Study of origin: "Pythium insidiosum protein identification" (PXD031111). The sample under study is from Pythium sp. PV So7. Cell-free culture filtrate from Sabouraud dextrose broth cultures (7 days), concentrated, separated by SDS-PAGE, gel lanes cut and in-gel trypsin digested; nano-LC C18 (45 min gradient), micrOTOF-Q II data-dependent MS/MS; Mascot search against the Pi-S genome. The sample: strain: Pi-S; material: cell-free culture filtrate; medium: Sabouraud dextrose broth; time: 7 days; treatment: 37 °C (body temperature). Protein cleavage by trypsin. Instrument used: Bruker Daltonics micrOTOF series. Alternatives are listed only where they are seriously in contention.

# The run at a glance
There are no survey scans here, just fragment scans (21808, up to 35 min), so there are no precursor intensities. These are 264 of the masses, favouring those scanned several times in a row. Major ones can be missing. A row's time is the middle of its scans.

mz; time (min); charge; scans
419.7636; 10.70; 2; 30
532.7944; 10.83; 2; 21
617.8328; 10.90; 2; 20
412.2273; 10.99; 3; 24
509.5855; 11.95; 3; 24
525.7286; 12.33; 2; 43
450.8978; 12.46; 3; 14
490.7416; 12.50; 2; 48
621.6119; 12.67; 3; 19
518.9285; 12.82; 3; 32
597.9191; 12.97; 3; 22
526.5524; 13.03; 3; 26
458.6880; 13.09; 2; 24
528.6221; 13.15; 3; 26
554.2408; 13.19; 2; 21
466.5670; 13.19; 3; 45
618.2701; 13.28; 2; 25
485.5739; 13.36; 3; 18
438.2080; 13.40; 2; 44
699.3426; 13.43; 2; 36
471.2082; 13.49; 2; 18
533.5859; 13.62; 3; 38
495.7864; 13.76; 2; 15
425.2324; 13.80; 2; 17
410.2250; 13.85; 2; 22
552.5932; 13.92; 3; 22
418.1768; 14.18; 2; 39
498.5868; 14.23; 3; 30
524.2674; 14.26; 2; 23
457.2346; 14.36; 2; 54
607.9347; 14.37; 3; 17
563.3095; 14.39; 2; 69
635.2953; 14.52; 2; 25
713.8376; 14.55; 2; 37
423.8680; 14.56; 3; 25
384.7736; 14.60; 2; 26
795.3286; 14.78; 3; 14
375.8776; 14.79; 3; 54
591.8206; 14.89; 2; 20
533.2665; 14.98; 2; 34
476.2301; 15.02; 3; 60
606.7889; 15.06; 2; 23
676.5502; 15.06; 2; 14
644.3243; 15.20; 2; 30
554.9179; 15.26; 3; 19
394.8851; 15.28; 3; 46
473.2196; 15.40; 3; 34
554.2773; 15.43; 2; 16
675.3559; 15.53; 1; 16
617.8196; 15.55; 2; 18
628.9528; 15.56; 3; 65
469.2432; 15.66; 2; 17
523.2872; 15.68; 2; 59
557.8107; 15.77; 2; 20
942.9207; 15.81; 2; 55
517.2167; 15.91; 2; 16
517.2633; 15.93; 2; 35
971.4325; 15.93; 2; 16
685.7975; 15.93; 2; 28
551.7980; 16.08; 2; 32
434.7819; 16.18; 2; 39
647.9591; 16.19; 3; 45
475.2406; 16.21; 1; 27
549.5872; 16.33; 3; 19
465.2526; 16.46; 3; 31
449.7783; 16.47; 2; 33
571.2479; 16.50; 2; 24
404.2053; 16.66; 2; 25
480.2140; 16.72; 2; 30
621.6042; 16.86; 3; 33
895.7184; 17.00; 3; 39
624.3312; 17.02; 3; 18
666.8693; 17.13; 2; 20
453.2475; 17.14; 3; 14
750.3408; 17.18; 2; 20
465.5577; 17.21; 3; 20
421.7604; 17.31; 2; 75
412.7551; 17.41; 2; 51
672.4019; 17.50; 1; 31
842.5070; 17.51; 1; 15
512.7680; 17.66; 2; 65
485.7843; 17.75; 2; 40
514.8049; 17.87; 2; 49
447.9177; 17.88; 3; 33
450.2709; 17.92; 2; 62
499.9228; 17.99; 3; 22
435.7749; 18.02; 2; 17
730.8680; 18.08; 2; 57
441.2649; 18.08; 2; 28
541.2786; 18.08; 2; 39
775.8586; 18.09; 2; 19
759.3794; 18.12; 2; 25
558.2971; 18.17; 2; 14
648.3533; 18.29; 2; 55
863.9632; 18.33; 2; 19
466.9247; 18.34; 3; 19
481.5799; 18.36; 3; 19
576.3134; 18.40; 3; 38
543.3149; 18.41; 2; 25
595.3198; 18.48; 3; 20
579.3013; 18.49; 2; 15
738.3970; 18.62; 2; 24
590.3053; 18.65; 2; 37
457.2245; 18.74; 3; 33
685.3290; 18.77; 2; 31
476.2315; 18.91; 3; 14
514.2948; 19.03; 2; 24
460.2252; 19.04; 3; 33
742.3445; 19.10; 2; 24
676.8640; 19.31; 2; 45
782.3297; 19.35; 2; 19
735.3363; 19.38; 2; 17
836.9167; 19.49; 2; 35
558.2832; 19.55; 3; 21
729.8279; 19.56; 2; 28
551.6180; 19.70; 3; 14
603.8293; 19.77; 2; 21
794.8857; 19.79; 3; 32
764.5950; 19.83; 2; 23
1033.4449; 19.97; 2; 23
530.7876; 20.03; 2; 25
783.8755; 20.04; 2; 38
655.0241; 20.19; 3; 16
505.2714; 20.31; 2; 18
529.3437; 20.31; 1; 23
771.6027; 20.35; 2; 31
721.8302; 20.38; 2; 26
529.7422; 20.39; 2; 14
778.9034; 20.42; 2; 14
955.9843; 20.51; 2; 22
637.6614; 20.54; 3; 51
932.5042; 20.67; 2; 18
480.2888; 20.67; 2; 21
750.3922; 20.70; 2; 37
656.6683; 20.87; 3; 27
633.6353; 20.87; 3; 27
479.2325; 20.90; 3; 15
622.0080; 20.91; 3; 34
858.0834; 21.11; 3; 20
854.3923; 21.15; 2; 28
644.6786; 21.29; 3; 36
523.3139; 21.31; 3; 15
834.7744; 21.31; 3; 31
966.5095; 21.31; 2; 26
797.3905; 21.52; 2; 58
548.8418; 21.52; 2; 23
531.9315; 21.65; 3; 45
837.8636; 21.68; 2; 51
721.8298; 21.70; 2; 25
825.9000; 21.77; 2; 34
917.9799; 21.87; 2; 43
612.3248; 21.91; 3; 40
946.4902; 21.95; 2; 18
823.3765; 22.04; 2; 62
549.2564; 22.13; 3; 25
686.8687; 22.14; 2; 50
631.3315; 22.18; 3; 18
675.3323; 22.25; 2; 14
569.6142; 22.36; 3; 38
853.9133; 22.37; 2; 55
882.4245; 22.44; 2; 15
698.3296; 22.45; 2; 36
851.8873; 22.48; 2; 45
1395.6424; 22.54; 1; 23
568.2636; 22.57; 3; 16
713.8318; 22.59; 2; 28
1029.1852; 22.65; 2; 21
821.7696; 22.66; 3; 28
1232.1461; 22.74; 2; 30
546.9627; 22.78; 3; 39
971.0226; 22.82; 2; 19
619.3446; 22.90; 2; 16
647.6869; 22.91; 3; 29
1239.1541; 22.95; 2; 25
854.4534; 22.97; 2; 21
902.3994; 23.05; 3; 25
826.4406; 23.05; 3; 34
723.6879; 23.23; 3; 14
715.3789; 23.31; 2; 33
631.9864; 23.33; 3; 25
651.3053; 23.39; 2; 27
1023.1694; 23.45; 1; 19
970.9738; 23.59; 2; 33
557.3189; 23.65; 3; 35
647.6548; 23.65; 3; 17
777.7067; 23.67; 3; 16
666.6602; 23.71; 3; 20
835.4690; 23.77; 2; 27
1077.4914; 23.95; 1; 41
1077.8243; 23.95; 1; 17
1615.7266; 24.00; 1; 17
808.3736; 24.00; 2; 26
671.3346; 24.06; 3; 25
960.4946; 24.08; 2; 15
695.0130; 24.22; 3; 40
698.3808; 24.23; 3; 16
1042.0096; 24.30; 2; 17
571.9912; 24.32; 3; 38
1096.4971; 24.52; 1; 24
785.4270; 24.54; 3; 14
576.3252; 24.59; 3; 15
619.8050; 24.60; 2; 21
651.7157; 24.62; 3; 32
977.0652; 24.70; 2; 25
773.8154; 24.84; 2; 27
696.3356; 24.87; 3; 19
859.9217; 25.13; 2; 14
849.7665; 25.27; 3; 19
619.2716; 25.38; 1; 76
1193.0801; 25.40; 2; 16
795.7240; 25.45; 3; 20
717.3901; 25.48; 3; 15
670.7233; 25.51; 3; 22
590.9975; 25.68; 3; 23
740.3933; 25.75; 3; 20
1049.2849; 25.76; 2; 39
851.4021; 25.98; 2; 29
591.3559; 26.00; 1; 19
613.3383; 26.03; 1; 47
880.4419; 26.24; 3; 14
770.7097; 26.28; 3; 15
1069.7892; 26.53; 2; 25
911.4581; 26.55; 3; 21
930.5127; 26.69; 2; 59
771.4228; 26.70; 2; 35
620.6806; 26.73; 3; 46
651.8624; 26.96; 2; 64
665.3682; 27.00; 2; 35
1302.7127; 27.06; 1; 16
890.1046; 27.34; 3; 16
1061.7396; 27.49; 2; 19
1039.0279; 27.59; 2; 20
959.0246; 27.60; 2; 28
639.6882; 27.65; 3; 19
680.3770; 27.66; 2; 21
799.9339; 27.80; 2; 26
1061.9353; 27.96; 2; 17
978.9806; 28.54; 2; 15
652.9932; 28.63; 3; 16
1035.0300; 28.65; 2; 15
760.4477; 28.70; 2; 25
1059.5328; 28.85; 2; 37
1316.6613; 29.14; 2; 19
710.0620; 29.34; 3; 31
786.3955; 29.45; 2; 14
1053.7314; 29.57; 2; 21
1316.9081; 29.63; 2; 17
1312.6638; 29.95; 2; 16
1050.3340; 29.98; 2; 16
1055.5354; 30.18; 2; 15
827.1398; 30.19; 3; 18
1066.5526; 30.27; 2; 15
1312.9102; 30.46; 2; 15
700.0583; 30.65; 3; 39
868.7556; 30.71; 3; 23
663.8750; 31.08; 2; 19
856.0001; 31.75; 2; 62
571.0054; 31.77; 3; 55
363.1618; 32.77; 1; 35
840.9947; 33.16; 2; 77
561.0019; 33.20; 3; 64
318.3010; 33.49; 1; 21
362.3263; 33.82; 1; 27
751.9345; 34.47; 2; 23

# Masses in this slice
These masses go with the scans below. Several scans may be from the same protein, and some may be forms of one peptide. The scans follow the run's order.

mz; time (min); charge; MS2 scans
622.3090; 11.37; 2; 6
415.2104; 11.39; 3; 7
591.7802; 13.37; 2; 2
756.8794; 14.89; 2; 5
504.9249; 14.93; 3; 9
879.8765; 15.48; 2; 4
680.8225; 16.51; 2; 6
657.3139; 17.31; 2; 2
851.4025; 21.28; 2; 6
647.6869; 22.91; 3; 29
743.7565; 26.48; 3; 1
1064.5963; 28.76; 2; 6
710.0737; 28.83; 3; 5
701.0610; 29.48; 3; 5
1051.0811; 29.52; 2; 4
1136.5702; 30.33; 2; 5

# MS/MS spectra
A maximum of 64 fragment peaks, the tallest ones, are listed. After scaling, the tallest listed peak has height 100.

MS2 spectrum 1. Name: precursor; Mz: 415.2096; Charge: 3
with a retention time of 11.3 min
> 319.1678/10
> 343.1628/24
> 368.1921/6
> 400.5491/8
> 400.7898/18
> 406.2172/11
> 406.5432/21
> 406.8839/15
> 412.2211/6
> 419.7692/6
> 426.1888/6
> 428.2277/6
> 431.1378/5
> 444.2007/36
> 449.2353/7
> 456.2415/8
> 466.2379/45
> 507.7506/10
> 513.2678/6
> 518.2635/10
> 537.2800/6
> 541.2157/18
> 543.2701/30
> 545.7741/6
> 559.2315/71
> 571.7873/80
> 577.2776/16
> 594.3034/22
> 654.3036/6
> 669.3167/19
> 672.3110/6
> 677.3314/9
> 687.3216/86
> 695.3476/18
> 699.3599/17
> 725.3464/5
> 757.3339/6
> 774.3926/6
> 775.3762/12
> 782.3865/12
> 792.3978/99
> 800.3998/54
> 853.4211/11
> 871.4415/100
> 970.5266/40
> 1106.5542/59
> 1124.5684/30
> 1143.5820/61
Proposed peptide: TGDVALKDC[Carbamidomethyl]HK
Est. probability: 0.99
From: Mucin-like protein (P43SY_001114, A0AAD5LNI3, Pythium insidiosum)
Assigned peaks:
int(GDVA): 343.1628
y3-H2O: 426.1888
b5: 444.2007
y4-H2O: 541.2157
y9++: 543.2701
y4: 559.2315
y10++: 571.7873
y5-H2O: 669.3167
y5: 687.3216
y6-H2O: 782.3865
b8: 800.3998
y7-H2O: 853.4211
y7: 871.4415
y8: 970.5266
y10-H2O: 1124.5684

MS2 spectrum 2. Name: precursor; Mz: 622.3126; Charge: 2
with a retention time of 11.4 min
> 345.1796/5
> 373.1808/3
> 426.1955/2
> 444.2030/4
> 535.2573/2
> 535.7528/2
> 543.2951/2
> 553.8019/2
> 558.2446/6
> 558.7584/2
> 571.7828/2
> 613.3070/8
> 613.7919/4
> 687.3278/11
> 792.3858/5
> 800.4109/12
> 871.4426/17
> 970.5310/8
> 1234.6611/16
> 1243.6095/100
The same neutral mass as scan 1, at another charge and at about the same time. The peaks in common include scan 1's b5, b8, y5, y7, y8 and y10++.
Proposed peptide: TGDVALKDC[Carbamidomethyl]HK
Est. probability: 0.99
From: Mucin-like protein (P43SY_001114, A0AAD5LNI3, Pythium insidiosum)
Assigned peaks:
b5-H2O: 426.1955
b5: 444.2030
y10++: 571.7828
prec-H2O++: 613.3070
prec-NH3++: 613.7919
y5: 687.3278
b8: 800.4109
y7: 871.4426
y8: 970.5310
prec: 1243.6095

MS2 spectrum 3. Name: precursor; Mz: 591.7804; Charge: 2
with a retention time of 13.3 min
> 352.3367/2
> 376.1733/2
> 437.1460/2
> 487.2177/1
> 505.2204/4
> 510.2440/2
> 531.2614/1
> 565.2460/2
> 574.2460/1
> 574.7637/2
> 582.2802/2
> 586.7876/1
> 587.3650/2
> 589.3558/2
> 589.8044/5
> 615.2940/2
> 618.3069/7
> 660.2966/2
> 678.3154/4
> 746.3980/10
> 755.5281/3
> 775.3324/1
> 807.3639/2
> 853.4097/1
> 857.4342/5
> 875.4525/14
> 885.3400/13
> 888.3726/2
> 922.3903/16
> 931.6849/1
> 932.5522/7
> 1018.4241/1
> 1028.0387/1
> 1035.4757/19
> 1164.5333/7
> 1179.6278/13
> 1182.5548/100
Proposed peptide: FC[Carbamidomethyl]EKIEDNK
Est. probability: 0.99
From: EGF-like domain-containing protein (P43SY_007673, A0AAD5M4S1, Pythium insidiosum)
Assigned peaks:
y3: 376.1733
b3: 437.1460
y4-H2O: 487.2177
y4: 505.2204
b4: 565.2460
y5: 618.3069
b5: 678.3154
y6: 746.3980
b6: 807.3639
y7-H2O: 857.4342
y7: 875.4525
b7: 922.3903
b8-H2O: 1018.4241
y8: 1035.4757

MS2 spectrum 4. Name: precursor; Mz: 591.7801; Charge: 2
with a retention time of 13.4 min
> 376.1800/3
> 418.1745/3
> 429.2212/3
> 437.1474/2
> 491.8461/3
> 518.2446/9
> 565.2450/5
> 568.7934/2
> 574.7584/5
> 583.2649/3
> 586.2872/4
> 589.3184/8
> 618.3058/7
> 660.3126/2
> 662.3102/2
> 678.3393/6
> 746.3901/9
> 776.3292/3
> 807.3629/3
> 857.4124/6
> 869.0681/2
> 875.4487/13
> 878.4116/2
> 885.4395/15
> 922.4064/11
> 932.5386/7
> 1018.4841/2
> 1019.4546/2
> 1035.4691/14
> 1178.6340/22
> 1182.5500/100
The same precursor as scan 3 and at about the same time. Shared peaks include that scan's b4, b6, b7, y3, y5, y6, y7 and y8.
Proposed peptide: FC[Carbamidomethyl]EKIEDNK
Est. probability: 0.99
From: EGF-like domain-containing protein (P43SY_007673, A0AAD5M4S1, Pythium insidiosum)
Assigned peaks:
y3: 376.1800
int(C[Carbamidomethyl]EK): 418.1745
y7-H2O++: 429.2212
b3: 437.1474
y8++: 518.2446
b4: 565.2450
prec-NH3++: 583.2649
y5: 618.3058
b5-H2O: 660.3126
b5: 678.3393
y6: 746.3901
b6: 807.3629
y7: 875.4487
b7: 922.4064
y8: 1035.4691

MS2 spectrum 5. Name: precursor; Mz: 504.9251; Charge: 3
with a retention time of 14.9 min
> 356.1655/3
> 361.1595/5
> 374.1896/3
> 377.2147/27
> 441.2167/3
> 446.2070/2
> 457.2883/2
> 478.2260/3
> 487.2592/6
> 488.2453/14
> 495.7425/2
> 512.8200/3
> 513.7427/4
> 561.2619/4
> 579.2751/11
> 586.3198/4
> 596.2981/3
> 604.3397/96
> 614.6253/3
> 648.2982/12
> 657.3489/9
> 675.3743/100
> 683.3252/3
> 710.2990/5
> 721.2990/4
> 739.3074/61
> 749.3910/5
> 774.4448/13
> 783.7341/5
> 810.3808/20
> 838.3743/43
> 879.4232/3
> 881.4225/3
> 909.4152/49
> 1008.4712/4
Proposed peptide: AKDYTC[Carbamidomethyl]VAVQTTR
Est. probability: 0.99
From: EGF-like domain-containing protein (P43SY_007673, A0AAD5M4S1, Pythium insidiosum)
Assigned peaks:
y3: 377.2147
b8-H2O++: 446.2070
b4: 478.2260
y4-H2O: 487.2592
y4-NH3: 488.2453
b9-H2O++: 495.7425
b5-H2O: 561.2619
b5: 579.2751
y5-H2O: 586.3198
y5: 604.3397
y11-H2O++: 648.2982
y6: 675.3743
b6-H2O: 721.2990
b6: 739.3074
y7: 774.4448
a7: 810.3808
b7: 838.3743
b8: 909.4152
b9: 1008.4712

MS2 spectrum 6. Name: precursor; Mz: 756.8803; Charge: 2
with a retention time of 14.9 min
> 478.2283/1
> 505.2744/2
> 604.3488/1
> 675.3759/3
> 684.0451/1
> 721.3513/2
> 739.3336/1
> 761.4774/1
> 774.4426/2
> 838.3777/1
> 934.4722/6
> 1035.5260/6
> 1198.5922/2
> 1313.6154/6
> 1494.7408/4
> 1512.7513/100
Same neutral mass as scan 5, in a different charge state and at about the same time. The peaks in common include that scan's b4, b7, y5, y6 and y7.
Proposed peptide: AKDYTC[Carbamidomethyl]VAVQTTR
Est. probability: 0.99
From: EGF-like domain-containing protein (P43SY_007673, A0AAD5M4S1, Pythium insidiosum)
Assigned peaks:
b4: 478.2283
y4: 505.2744
y5: 604.3488
y6: 675.3759
y12++: 721.3513
y7: 774.4426
b7: 838.3777
y8: 934.4722
y9: 1035.5260
y10: 1198.5922
y11: 1313.6154
prec: 1512.7513

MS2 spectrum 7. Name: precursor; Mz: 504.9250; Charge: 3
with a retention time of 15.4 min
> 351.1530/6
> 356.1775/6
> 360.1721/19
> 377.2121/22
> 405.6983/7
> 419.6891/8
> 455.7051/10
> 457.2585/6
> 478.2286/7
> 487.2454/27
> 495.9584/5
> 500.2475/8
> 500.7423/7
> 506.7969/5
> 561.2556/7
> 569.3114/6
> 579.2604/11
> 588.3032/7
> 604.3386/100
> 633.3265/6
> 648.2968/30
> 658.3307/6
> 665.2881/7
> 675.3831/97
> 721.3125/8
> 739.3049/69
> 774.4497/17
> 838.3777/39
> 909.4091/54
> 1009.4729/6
Same precursor as scan 5. The peaks in common include that scan's b4, b6, b7, b8, y3, y5, y6 and y7.
Proposed peptide: AKDYTC[Carbamidomethyl]VAVQTTR
Est. probability: 0.90
From: EGF-like domain-containing protein (P43SY_007673, A0AAD5M4S1, Pythium insidiosum)
Assigned peaks:
y3: 377.2121
b7++: 419.6891
b4: 478.2286
y5: 604.3386
y11-H2O++: 648.2968
y6: 675.3831
b6: 739.3049
y7: 774.4497
b7: 838.3777
b8: 909.4091

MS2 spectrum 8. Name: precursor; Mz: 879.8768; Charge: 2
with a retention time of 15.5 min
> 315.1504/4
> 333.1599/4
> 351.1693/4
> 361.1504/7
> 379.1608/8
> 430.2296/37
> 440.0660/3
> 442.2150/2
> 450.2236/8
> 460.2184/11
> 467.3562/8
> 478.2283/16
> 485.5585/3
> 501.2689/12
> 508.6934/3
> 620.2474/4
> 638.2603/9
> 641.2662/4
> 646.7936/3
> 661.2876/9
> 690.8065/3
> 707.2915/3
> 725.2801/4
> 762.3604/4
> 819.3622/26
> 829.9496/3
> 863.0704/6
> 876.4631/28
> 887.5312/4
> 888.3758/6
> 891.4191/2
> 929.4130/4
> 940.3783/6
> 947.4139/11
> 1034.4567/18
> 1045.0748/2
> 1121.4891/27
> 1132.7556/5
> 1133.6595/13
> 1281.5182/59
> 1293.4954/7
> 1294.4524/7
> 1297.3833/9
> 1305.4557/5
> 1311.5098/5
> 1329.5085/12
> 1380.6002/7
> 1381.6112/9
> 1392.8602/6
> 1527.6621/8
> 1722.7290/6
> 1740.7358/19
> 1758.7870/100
Proposed peptide: GSSFVC[Carbamidomethyl]SSQGTC[Carbamidomethyl]APEGK
Est. probability: 0.99
From: EGF-like domain-containing protein (P43SY_007673, A0AAD5M4S1, Pythium insidiosum)
Assigned peaks:
b4-H2O: 361.1504
b4: 379.1608
y4: 430.2296
b5-H2O: 460.2184
b5: 478.2283
y5: 501.2689
b6-H2O: 620.2474
b6: 638.2603
y12++: 641.2662
y6: 661.2876
y13++: 690.8065
b7-H2O: 707.2915
b7: 725.2801
y8: 819.3622
y9-H2O: 929.4130
b9: 940.3783
y9: 947.4139
y10: 1034.4567
y11: 1121.4891
y12: 1281.5182
b13-H2O: 1311.5098
b13: 1329.5085
y13: 1380.6002
y13 iso1: 1381.6112
y14: 1527.6621

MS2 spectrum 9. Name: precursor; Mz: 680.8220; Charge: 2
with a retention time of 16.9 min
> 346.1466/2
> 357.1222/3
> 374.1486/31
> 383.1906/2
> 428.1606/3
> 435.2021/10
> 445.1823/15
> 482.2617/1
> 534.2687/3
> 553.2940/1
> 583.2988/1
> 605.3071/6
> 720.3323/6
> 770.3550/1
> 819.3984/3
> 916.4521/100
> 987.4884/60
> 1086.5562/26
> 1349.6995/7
Proposed peptide: NC[Carbamidomethyl]VAPVDAVC[Carbamidomethyl]QK
Est. probability: 0.99
From: Mucin-like protein (P43SY_001114, A0AAD5LNI3, Pythium insidiosum)
Assigned peaks:
b3-NH3: 357.1222
b3: 374.1486
int(APVD): 383.1906
b4-NH3: 428.1606
y3: 435.2021
b4: 445.1823
int(PVDAV): 482.2617
y4: 534.2687
y5: 605.3071
y6: 720.3323
y7: 819.3984
y8: 916.4521
y9: 987.4884
y10: 1086.5562

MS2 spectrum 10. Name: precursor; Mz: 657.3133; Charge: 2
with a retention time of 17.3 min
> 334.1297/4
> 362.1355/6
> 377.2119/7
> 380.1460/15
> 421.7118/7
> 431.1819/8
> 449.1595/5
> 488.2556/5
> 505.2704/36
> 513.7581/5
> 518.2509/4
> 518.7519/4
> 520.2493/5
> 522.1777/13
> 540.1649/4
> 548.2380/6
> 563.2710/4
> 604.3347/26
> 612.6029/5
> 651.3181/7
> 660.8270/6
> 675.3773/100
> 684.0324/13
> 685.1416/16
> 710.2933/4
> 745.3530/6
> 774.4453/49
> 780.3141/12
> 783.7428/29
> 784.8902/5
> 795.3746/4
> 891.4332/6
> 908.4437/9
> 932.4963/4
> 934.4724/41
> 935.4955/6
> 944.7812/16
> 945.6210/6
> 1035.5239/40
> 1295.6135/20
Compared with scan 6, this peptide measures about 199.13 Da lighter. The peaks in common include that scan's y4, y5, y6, y7, y8 and y9.
Proposed peptide: DYTC[Carbamidomethyl]VAVQTTR
Est. probability: 0.99
From: EGF-like domain-containing protein (P43SY_007673, A0AAD5M4S1, Pythium insidiosum)
Assigned peaks:
b3-H2O: 362.1355
y3: 377.2119
b3: 380.1460
y4-NH3: 488.2556
y4: 505.2704
y5: 604.3347
y6: 675.3773
b6: 710.2933
y7: 774.4453
y8: 934.4724
y9: 1035.5239

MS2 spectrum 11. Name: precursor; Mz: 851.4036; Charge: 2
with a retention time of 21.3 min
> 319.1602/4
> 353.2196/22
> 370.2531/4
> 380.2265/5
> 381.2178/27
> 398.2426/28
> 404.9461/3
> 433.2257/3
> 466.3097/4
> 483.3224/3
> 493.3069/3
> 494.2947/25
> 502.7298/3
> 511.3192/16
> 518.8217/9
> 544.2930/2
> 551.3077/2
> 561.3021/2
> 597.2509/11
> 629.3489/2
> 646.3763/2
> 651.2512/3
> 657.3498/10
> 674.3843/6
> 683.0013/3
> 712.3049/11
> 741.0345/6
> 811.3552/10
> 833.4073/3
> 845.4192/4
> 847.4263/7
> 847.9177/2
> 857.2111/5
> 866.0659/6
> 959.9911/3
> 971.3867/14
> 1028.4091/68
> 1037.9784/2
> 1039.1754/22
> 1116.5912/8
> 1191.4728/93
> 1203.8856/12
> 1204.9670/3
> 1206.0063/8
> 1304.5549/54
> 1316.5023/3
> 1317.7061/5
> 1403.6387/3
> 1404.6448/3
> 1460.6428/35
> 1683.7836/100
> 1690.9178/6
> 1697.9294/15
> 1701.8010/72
Proposed peptide: QIGVIYGC[Carbamidomethyl]VDYDGSR
Est. probability: 0.99
From: EGF-like domain-containing protein (P43SY_007673, A0AAD5M4S1, Pythium insidiosum)
Assigned peaks:
b4-H2O: 380.2265
b4: 398.2426
b5-H2O: 493.3069
b5-NH3: 494.2947
b5: 511.3192
b6: 674.3843
y7: 811.3552
y8: 971.3867
y9: 1028.4091
y10: 1191.4728
y11: 1304.5549
y13: 1460.6428

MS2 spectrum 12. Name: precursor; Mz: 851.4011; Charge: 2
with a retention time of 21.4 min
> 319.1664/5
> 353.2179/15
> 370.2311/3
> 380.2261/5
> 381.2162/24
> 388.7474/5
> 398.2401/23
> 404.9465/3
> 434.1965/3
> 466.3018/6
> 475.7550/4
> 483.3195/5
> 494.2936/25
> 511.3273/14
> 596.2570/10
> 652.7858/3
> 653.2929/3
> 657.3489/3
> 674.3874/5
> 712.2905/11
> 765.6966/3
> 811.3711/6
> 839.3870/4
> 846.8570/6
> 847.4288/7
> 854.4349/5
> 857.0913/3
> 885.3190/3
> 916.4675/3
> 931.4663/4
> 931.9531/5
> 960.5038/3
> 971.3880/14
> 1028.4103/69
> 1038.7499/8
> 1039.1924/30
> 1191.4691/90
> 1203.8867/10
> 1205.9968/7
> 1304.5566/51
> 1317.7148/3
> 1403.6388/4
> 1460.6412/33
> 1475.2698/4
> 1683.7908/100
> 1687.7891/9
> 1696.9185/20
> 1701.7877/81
Same precursor as scan 11 and at about the same time. Shared peaks include scan 11's b5, b6, y7, y8, y9, y10, y11 and y13.
Proposed peptide: QIGVIYGC[Carbamidomethyl]VDYDGSR
Est. probability: 0.99
From: EGF-like domain-containing protein (P43SY_007673, A0AAD5M4S1, Pythium insidiosum)
Assigned peaks:
y3: 319.1664
b4-H2O: 380.2261
b4-NH3: 381.2162
b4: 398.2401
y4: 434.1965
b5-NH3: 494.2936
b5: 511.3273
y11++: 652.7858
y11++ iso1: 653.2929
b6-NH3: 657.3489
b6: 674.3874
y6: 712.2905
y7: 811.3711
y8: 971.3880
y9: 1028.4103
y10: 1191.4691
y11: 1304.5566
y12: 1403.6388
y13: 1460.6412
prec: 1701.7877

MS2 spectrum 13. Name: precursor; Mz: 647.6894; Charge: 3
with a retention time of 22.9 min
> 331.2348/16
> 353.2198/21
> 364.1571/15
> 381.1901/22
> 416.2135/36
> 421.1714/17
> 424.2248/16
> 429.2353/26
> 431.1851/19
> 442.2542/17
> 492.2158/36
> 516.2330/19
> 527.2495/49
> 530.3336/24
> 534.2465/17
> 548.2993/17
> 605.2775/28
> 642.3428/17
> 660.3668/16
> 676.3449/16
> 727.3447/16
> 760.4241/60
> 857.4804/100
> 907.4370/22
Proposed peptide: no reliable match

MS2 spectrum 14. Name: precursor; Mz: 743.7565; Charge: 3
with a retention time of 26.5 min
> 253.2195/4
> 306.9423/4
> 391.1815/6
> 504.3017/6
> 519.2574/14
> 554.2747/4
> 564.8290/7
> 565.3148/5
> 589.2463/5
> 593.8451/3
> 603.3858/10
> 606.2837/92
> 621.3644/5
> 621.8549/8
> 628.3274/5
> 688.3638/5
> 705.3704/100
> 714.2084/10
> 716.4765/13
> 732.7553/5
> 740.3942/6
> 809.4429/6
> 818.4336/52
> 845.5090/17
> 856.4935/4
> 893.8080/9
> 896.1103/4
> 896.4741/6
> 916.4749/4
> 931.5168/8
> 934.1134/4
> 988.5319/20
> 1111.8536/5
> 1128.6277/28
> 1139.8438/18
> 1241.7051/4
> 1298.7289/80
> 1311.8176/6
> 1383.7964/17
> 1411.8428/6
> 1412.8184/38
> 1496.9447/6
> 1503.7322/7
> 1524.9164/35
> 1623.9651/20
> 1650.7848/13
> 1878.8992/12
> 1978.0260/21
Proposed peptide: KVLYVLEPDALGLLVSQSER
Est. probability: 0.99
From: Glucanase (P43SY_000815, A0AAD5Q545, Pythium insidiosum)
Assigned peaks:
y4: 519.2574
b10++: 564.8290
y5-NH3: 589.2463
b5: 603.3858
y5: 606.2837
b11++: 621.3644
b6: 716.4765
y7: 818.4336
b7: 845.5090
y8: 931.5168
y9: 988.5319
b10: 1128.6277
b11: 1241.7051
b12: 1298.7289
b13: 1411.8428
b14: 1524.9164
b15: 1623.9651

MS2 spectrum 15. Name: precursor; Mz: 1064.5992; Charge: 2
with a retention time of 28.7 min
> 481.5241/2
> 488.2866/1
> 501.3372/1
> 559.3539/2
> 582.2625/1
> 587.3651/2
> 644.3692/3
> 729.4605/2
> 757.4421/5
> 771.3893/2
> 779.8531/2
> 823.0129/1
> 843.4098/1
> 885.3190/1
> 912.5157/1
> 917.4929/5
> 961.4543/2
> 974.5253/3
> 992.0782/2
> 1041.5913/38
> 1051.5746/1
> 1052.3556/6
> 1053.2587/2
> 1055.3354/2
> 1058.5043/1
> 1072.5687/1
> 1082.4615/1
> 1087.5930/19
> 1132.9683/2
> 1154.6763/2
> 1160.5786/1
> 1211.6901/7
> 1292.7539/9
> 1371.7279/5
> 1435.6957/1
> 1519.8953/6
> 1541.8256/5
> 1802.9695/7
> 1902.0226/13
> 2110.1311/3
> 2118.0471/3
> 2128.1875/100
Proposed peptide: LIVGGFGLC[Carbamidomethyl]GIPENSIAALVK
Est. probability: 0.90
From: Succinyl-CoA:3-ketoacid-coenzyme A transferase (P43SY_000920, A0AAD5LJC2, Pythium insidiosum)
Assigned peaks:
y5: 501.3372
b6: 587.3651
b7: 644.3692
b9: 917.4929
b10: 974.5253
y10: 1041.5913
b11: 1087.5930
y11: 1154.6763
y12: 1211.6901
y13: 1371.7279
y15: 1541.8256
y18: 1802.9695
y19: 1902.0226
prec: 2128.1875

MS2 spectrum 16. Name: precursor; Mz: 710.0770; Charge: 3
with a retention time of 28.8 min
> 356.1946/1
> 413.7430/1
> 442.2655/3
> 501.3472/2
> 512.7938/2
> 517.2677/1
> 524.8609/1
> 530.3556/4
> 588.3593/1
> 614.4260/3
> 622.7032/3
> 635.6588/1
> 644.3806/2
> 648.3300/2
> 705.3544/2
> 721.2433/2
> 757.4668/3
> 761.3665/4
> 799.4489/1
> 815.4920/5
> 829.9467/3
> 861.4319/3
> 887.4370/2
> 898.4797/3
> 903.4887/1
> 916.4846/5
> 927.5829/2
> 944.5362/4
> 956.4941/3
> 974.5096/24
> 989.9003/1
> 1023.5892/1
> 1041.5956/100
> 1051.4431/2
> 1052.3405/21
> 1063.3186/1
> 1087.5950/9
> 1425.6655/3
The same neutral mass as scan 15, at another charge and at about the same time. The peaks in common include that scan's b7, b10, b11, y5 and y10.
Proposed peptide: LIVGGFGLC[Carbamidomethyl]GIPENSIAALVK
Est. probability: 0.90
From: Succinyl-CoA:3-ketoacid-coenzyme A transferase (P43SY_000920, A0AAD5LJC2, Pythium insidiosum)
Assigned peaks:
y5: 501.3472
y10-NH3++: 512.7938
y6: 614.4260
b7: 644.3806
b8: 757.4668
y8: 815.4920
y9: 944.5362
b10-H2O: 956.4941
b10: 974.5096
y10-H2O: 1023.5892
y10: 1041.5956
b11: 1087.5950

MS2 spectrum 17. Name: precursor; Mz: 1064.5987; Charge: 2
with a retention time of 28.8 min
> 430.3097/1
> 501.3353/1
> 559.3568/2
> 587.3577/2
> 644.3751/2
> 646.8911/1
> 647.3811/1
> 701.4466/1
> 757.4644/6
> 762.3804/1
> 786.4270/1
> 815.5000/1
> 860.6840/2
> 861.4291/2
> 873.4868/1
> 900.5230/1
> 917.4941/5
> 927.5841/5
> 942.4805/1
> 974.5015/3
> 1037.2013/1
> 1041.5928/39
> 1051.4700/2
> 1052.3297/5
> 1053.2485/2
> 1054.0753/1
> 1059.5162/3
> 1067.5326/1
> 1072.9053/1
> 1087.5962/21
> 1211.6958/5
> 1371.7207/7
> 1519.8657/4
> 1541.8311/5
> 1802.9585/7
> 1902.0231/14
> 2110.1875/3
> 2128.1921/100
Same precursor as scan 15 and at about the same time. Shared peaks include scan 15's b11, y5, y10, y12, y13, y15, y18 and y19.
Proposed peptide: LIVGGFGLC[Carbamidomethyl]GIPENSIAALVK
Est. probability: 0.99
From: Succinyl-CoA:3-ketoacid-coenzyme A transferase (P43SY_000920, A0AAD5LJC2, Pythium insidiosum)
Assigned peaks:
y4: 430.3097
y5: 501.3353
a6: 559.3568
b6: 587.3577
b7: 644.3751
y7: 701.4466
b8: 757.4644
y8: 815.5000
b9: 917.4941
b10: 974.5015
y10: 1041.5928
b11: 1087.5962
y12: 1211.6958
y13: 1371.7207
y15: 1541.8311
y18: 1802.9585
y19: 1902.0231
prec: 2128.1921

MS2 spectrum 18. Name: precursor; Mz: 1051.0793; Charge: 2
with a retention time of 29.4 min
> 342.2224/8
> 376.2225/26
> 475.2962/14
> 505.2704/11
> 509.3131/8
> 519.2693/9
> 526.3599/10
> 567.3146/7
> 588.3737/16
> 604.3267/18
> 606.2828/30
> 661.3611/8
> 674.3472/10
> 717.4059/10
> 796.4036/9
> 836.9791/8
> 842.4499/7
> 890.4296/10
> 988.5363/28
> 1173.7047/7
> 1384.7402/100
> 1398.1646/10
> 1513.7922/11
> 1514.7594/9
Against scan 14, the neutral mass is about 128.10 Da lighter. Shared peaks include that scan's y5 and y9. Shifted by that mass: that scan's b6 to 588.3737 (b5 here), b7 to 717.4059 (b6 here).
Proposed peptide: VLYVLEPDALGLLVSQSER
Est. probability: 0.90
From: Glucanase (P43SY_000815, A0AAD5Q545, Pythium insidiosum)
Assigned peaks:
b3: 376.2225
b4: 475.2962
int(PDALGL): 567.3146
b5: 588.3737
y5: 606.2828
b6: 717.4059
y9: 988.5363
y13: 1384.7402
y14: 1513.7922

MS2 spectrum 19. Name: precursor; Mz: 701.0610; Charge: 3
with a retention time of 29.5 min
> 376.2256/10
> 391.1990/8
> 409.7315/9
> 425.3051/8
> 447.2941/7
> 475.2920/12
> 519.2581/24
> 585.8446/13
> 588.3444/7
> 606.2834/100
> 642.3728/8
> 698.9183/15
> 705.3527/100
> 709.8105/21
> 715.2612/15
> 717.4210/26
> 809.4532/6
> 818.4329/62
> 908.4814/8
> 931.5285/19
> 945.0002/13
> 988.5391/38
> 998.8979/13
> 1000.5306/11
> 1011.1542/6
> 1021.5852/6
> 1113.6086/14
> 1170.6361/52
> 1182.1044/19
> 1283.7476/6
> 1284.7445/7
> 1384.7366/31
The same neutral mass as scan 18, in a different charge state and at about the same time. Shared peaks include scan 18's b3, b4, b6, y5, y9 and y13.
Proposed peptide: VLYVLEPDALGLLVSQSER
Est. probability: 0.99
From: Glucanase (P43SY_000815, A0AAD5Q545, Pythium insidiosum)
Assigned peaks:
b3: 376.2256
y3: 391.1990
a4: 447.2941
b4: 475.2920
y4: 519.2581
y5: 606.2834
y6: 705.3527
b6: 717.4210
y7: 818.4329
y8: 931.5285
y17++: 945.0002
y9: 988.5391
b9: 1000.5306
b10: 1113.6086
b11: 1170.6361
b12: 1283.7476
b12 iso1: 1284.7445
y13: 1384.7366

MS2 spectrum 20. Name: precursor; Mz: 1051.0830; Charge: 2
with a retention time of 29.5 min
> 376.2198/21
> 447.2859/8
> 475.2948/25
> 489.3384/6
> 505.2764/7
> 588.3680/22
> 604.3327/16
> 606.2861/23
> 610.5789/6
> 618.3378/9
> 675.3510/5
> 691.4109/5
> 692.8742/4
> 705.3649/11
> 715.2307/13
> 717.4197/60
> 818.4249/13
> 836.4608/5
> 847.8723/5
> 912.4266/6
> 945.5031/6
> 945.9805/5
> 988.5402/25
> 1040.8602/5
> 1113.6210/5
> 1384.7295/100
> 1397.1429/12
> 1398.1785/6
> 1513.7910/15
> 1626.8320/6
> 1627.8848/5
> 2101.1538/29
The same precursor as scan 18 and at about the same time. Recurring here: that scan's b3, b4, b5, b6, y5, y9, y13 and y14.
Proposed peptide: VLYVLEPDALGLLVSQSER
Est. probability: 0.90
From: Glucanase (P43SY_000815, A0AAD5Q545, Pythium insidiosum)
Assigned peaks:
b3: 376.2198
b4: 475.2948
b5: 588.3680
y5: 606.2861
y13++: 692.8742
y6: 705.3649
b6: 717.4197
y7: 818.4249
y9: 988.5402
b10: 1113.6210
y13: 1384.7295
y14: 1513.7910
prec: 2101.1538

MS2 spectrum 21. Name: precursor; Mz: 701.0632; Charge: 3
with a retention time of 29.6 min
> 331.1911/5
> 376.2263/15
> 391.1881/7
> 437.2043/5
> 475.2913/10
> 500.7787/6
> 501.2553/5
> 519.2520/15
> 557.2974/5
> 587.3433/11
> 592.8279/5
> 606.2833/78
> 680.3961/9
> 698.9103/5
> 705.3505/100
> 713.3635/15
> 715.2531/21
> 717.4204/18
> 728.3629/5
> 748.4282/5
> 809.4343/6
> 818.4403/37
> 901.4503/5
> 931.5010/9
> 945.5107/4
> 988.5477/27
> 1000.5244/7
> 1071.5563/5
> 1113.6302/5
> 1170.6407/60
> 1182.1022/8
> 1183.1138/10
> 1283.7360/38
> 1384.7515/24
Same precursor as scan 19 and at about the same time. The peaks in common include that scan's b11, b12, y4, y5, y6, y7, y9 and y13.
Proposed peptide: VLYVLEPDALGLLVSQSER
Est. probability: 0.99
From: Glucanase (P43SY_000815, A0AAD5Q545, Pythium insidiosum)
Assigned peaks:
b3: 376.2263
y3: 391.1881
b4: 475.2913
y4: 519.2520
y5: 606.2833
y6: 705.3505
b6: 717.4204
y7: 818.4403
y9: 988.5477
b9: 1000.5244
b10: 1113.6302
b11: 1170.6407
b12: 1283.7360
y13: 1384.7515

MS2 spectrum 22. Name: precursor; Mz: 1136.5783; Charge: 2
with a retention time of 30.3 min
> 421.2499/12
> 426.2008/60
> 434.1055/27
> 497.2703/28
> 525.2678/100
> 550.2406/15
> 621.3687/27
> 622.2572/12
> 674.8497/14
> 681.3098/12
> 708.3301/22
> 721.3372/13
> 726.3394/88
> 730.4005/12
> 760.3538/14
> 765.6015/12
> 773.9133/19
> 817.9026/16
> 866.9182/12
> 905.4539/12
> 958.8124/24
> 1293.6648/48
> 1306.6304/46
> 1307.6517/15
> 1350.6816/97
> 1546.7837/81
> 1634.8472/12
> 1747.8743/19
Proposed peptide: none found

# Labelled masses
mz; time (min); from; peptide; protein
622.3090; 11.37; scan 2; TGDVALKDC[Carbamidomethyl]HK; Mucin-like protein (A0AAD5LNI3)
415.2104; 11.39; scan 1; TGDVALKDC[Carbamidomethyl]HK; Mucin-like protein (A0AAD5LNI3)
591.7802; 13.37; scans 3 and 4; FC[Carbamidomethyl]EKIEDNK; EGF-like domain-containing protein (A0AAD5M4S1)
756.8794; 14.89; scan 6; AKDYTC[Carbamidomethyl]VAVQTTR; EGF-like domain-containing protein (A0AAD5M4S1)
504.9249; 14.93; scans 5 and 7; AKDYTC[Carbamidomethyl]VAVQTTR; EGF-like domain-containing protein (A0AAD5M4S1)
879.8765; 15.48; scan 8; GSSFVC[Carbamidomethyl]SSQGTC[Carbamidomethyl]APEGK; EGF-like domain-containing protein (A0AAD5M4S1)
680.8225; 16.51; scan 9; NC[Carbamidomethyl]VAPVDAVC[Carbamidomethyl]QK; Mucin-like protein (A0AAD5LNI3)
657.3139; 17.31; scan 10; DYTC[Carbamidomethyl]VAVQTTR; EGF-like domain-containing protein (A0AAD5M4S1)
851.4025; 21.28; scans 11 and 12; QIGVIYGC[Carbamidomethyl]VDYDGSR; EGF-like domain-containing protein (A0AAD5M4S1)
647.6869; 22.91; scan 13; not assigned; -
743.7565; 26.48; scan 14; KVLYVLEPDALGLLVSQSER; Glucanase (A0AAD5Q545)
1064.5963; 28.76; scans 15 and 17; LIVGGFGLC[Carbamidomethyl]GIPENSIAALVK; Succinyl-CoA:3-ketoacid-coenzyme A transferase (A0AAD5LJC2)
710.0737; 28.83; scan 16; LIVGGFGLC[Carbamidomethyl]GIPENSIAALVK; Succinyl-CoA:3-ketoacid-coenzyme A transferase (A0AAD5LJC2)
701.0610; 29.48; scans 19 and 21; VLYVLEPDALGLLVSQSER; Glucanase (A0AAD5Q545)
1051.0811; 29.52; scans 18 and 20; VLYVLEPDALGLLVSQSER; Glucanase (A0AAD5Q545)
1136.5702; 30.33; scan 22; not assigned; -

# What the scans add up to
- Scans 1, 2 and 9: 2 peptides of Mucin-like protein (P43SY_001114, A0AAD5LNI3, Pythium insidiosum). These scans cover residues 166-176 and 187-198 of its 548 residues.
- Scans 3, 4, 5, 6, 7, 8, 10, 11 and 12: 5 peptides of EGF-like domain-containing protein (P43SY_007673, A0AAD5M4S1, Pythium insidiosum). These scans cover residues 43-55, 144-158, 192-208 and 225-233 of its 353 residues.
- Scans 14, 18, 19, 20 and 21: 2 peptides of Glucanase (P43SY_000815, A0AAD5Q545, Pythium insidiosum). These scans cover residues 132-151 of its 508 residues.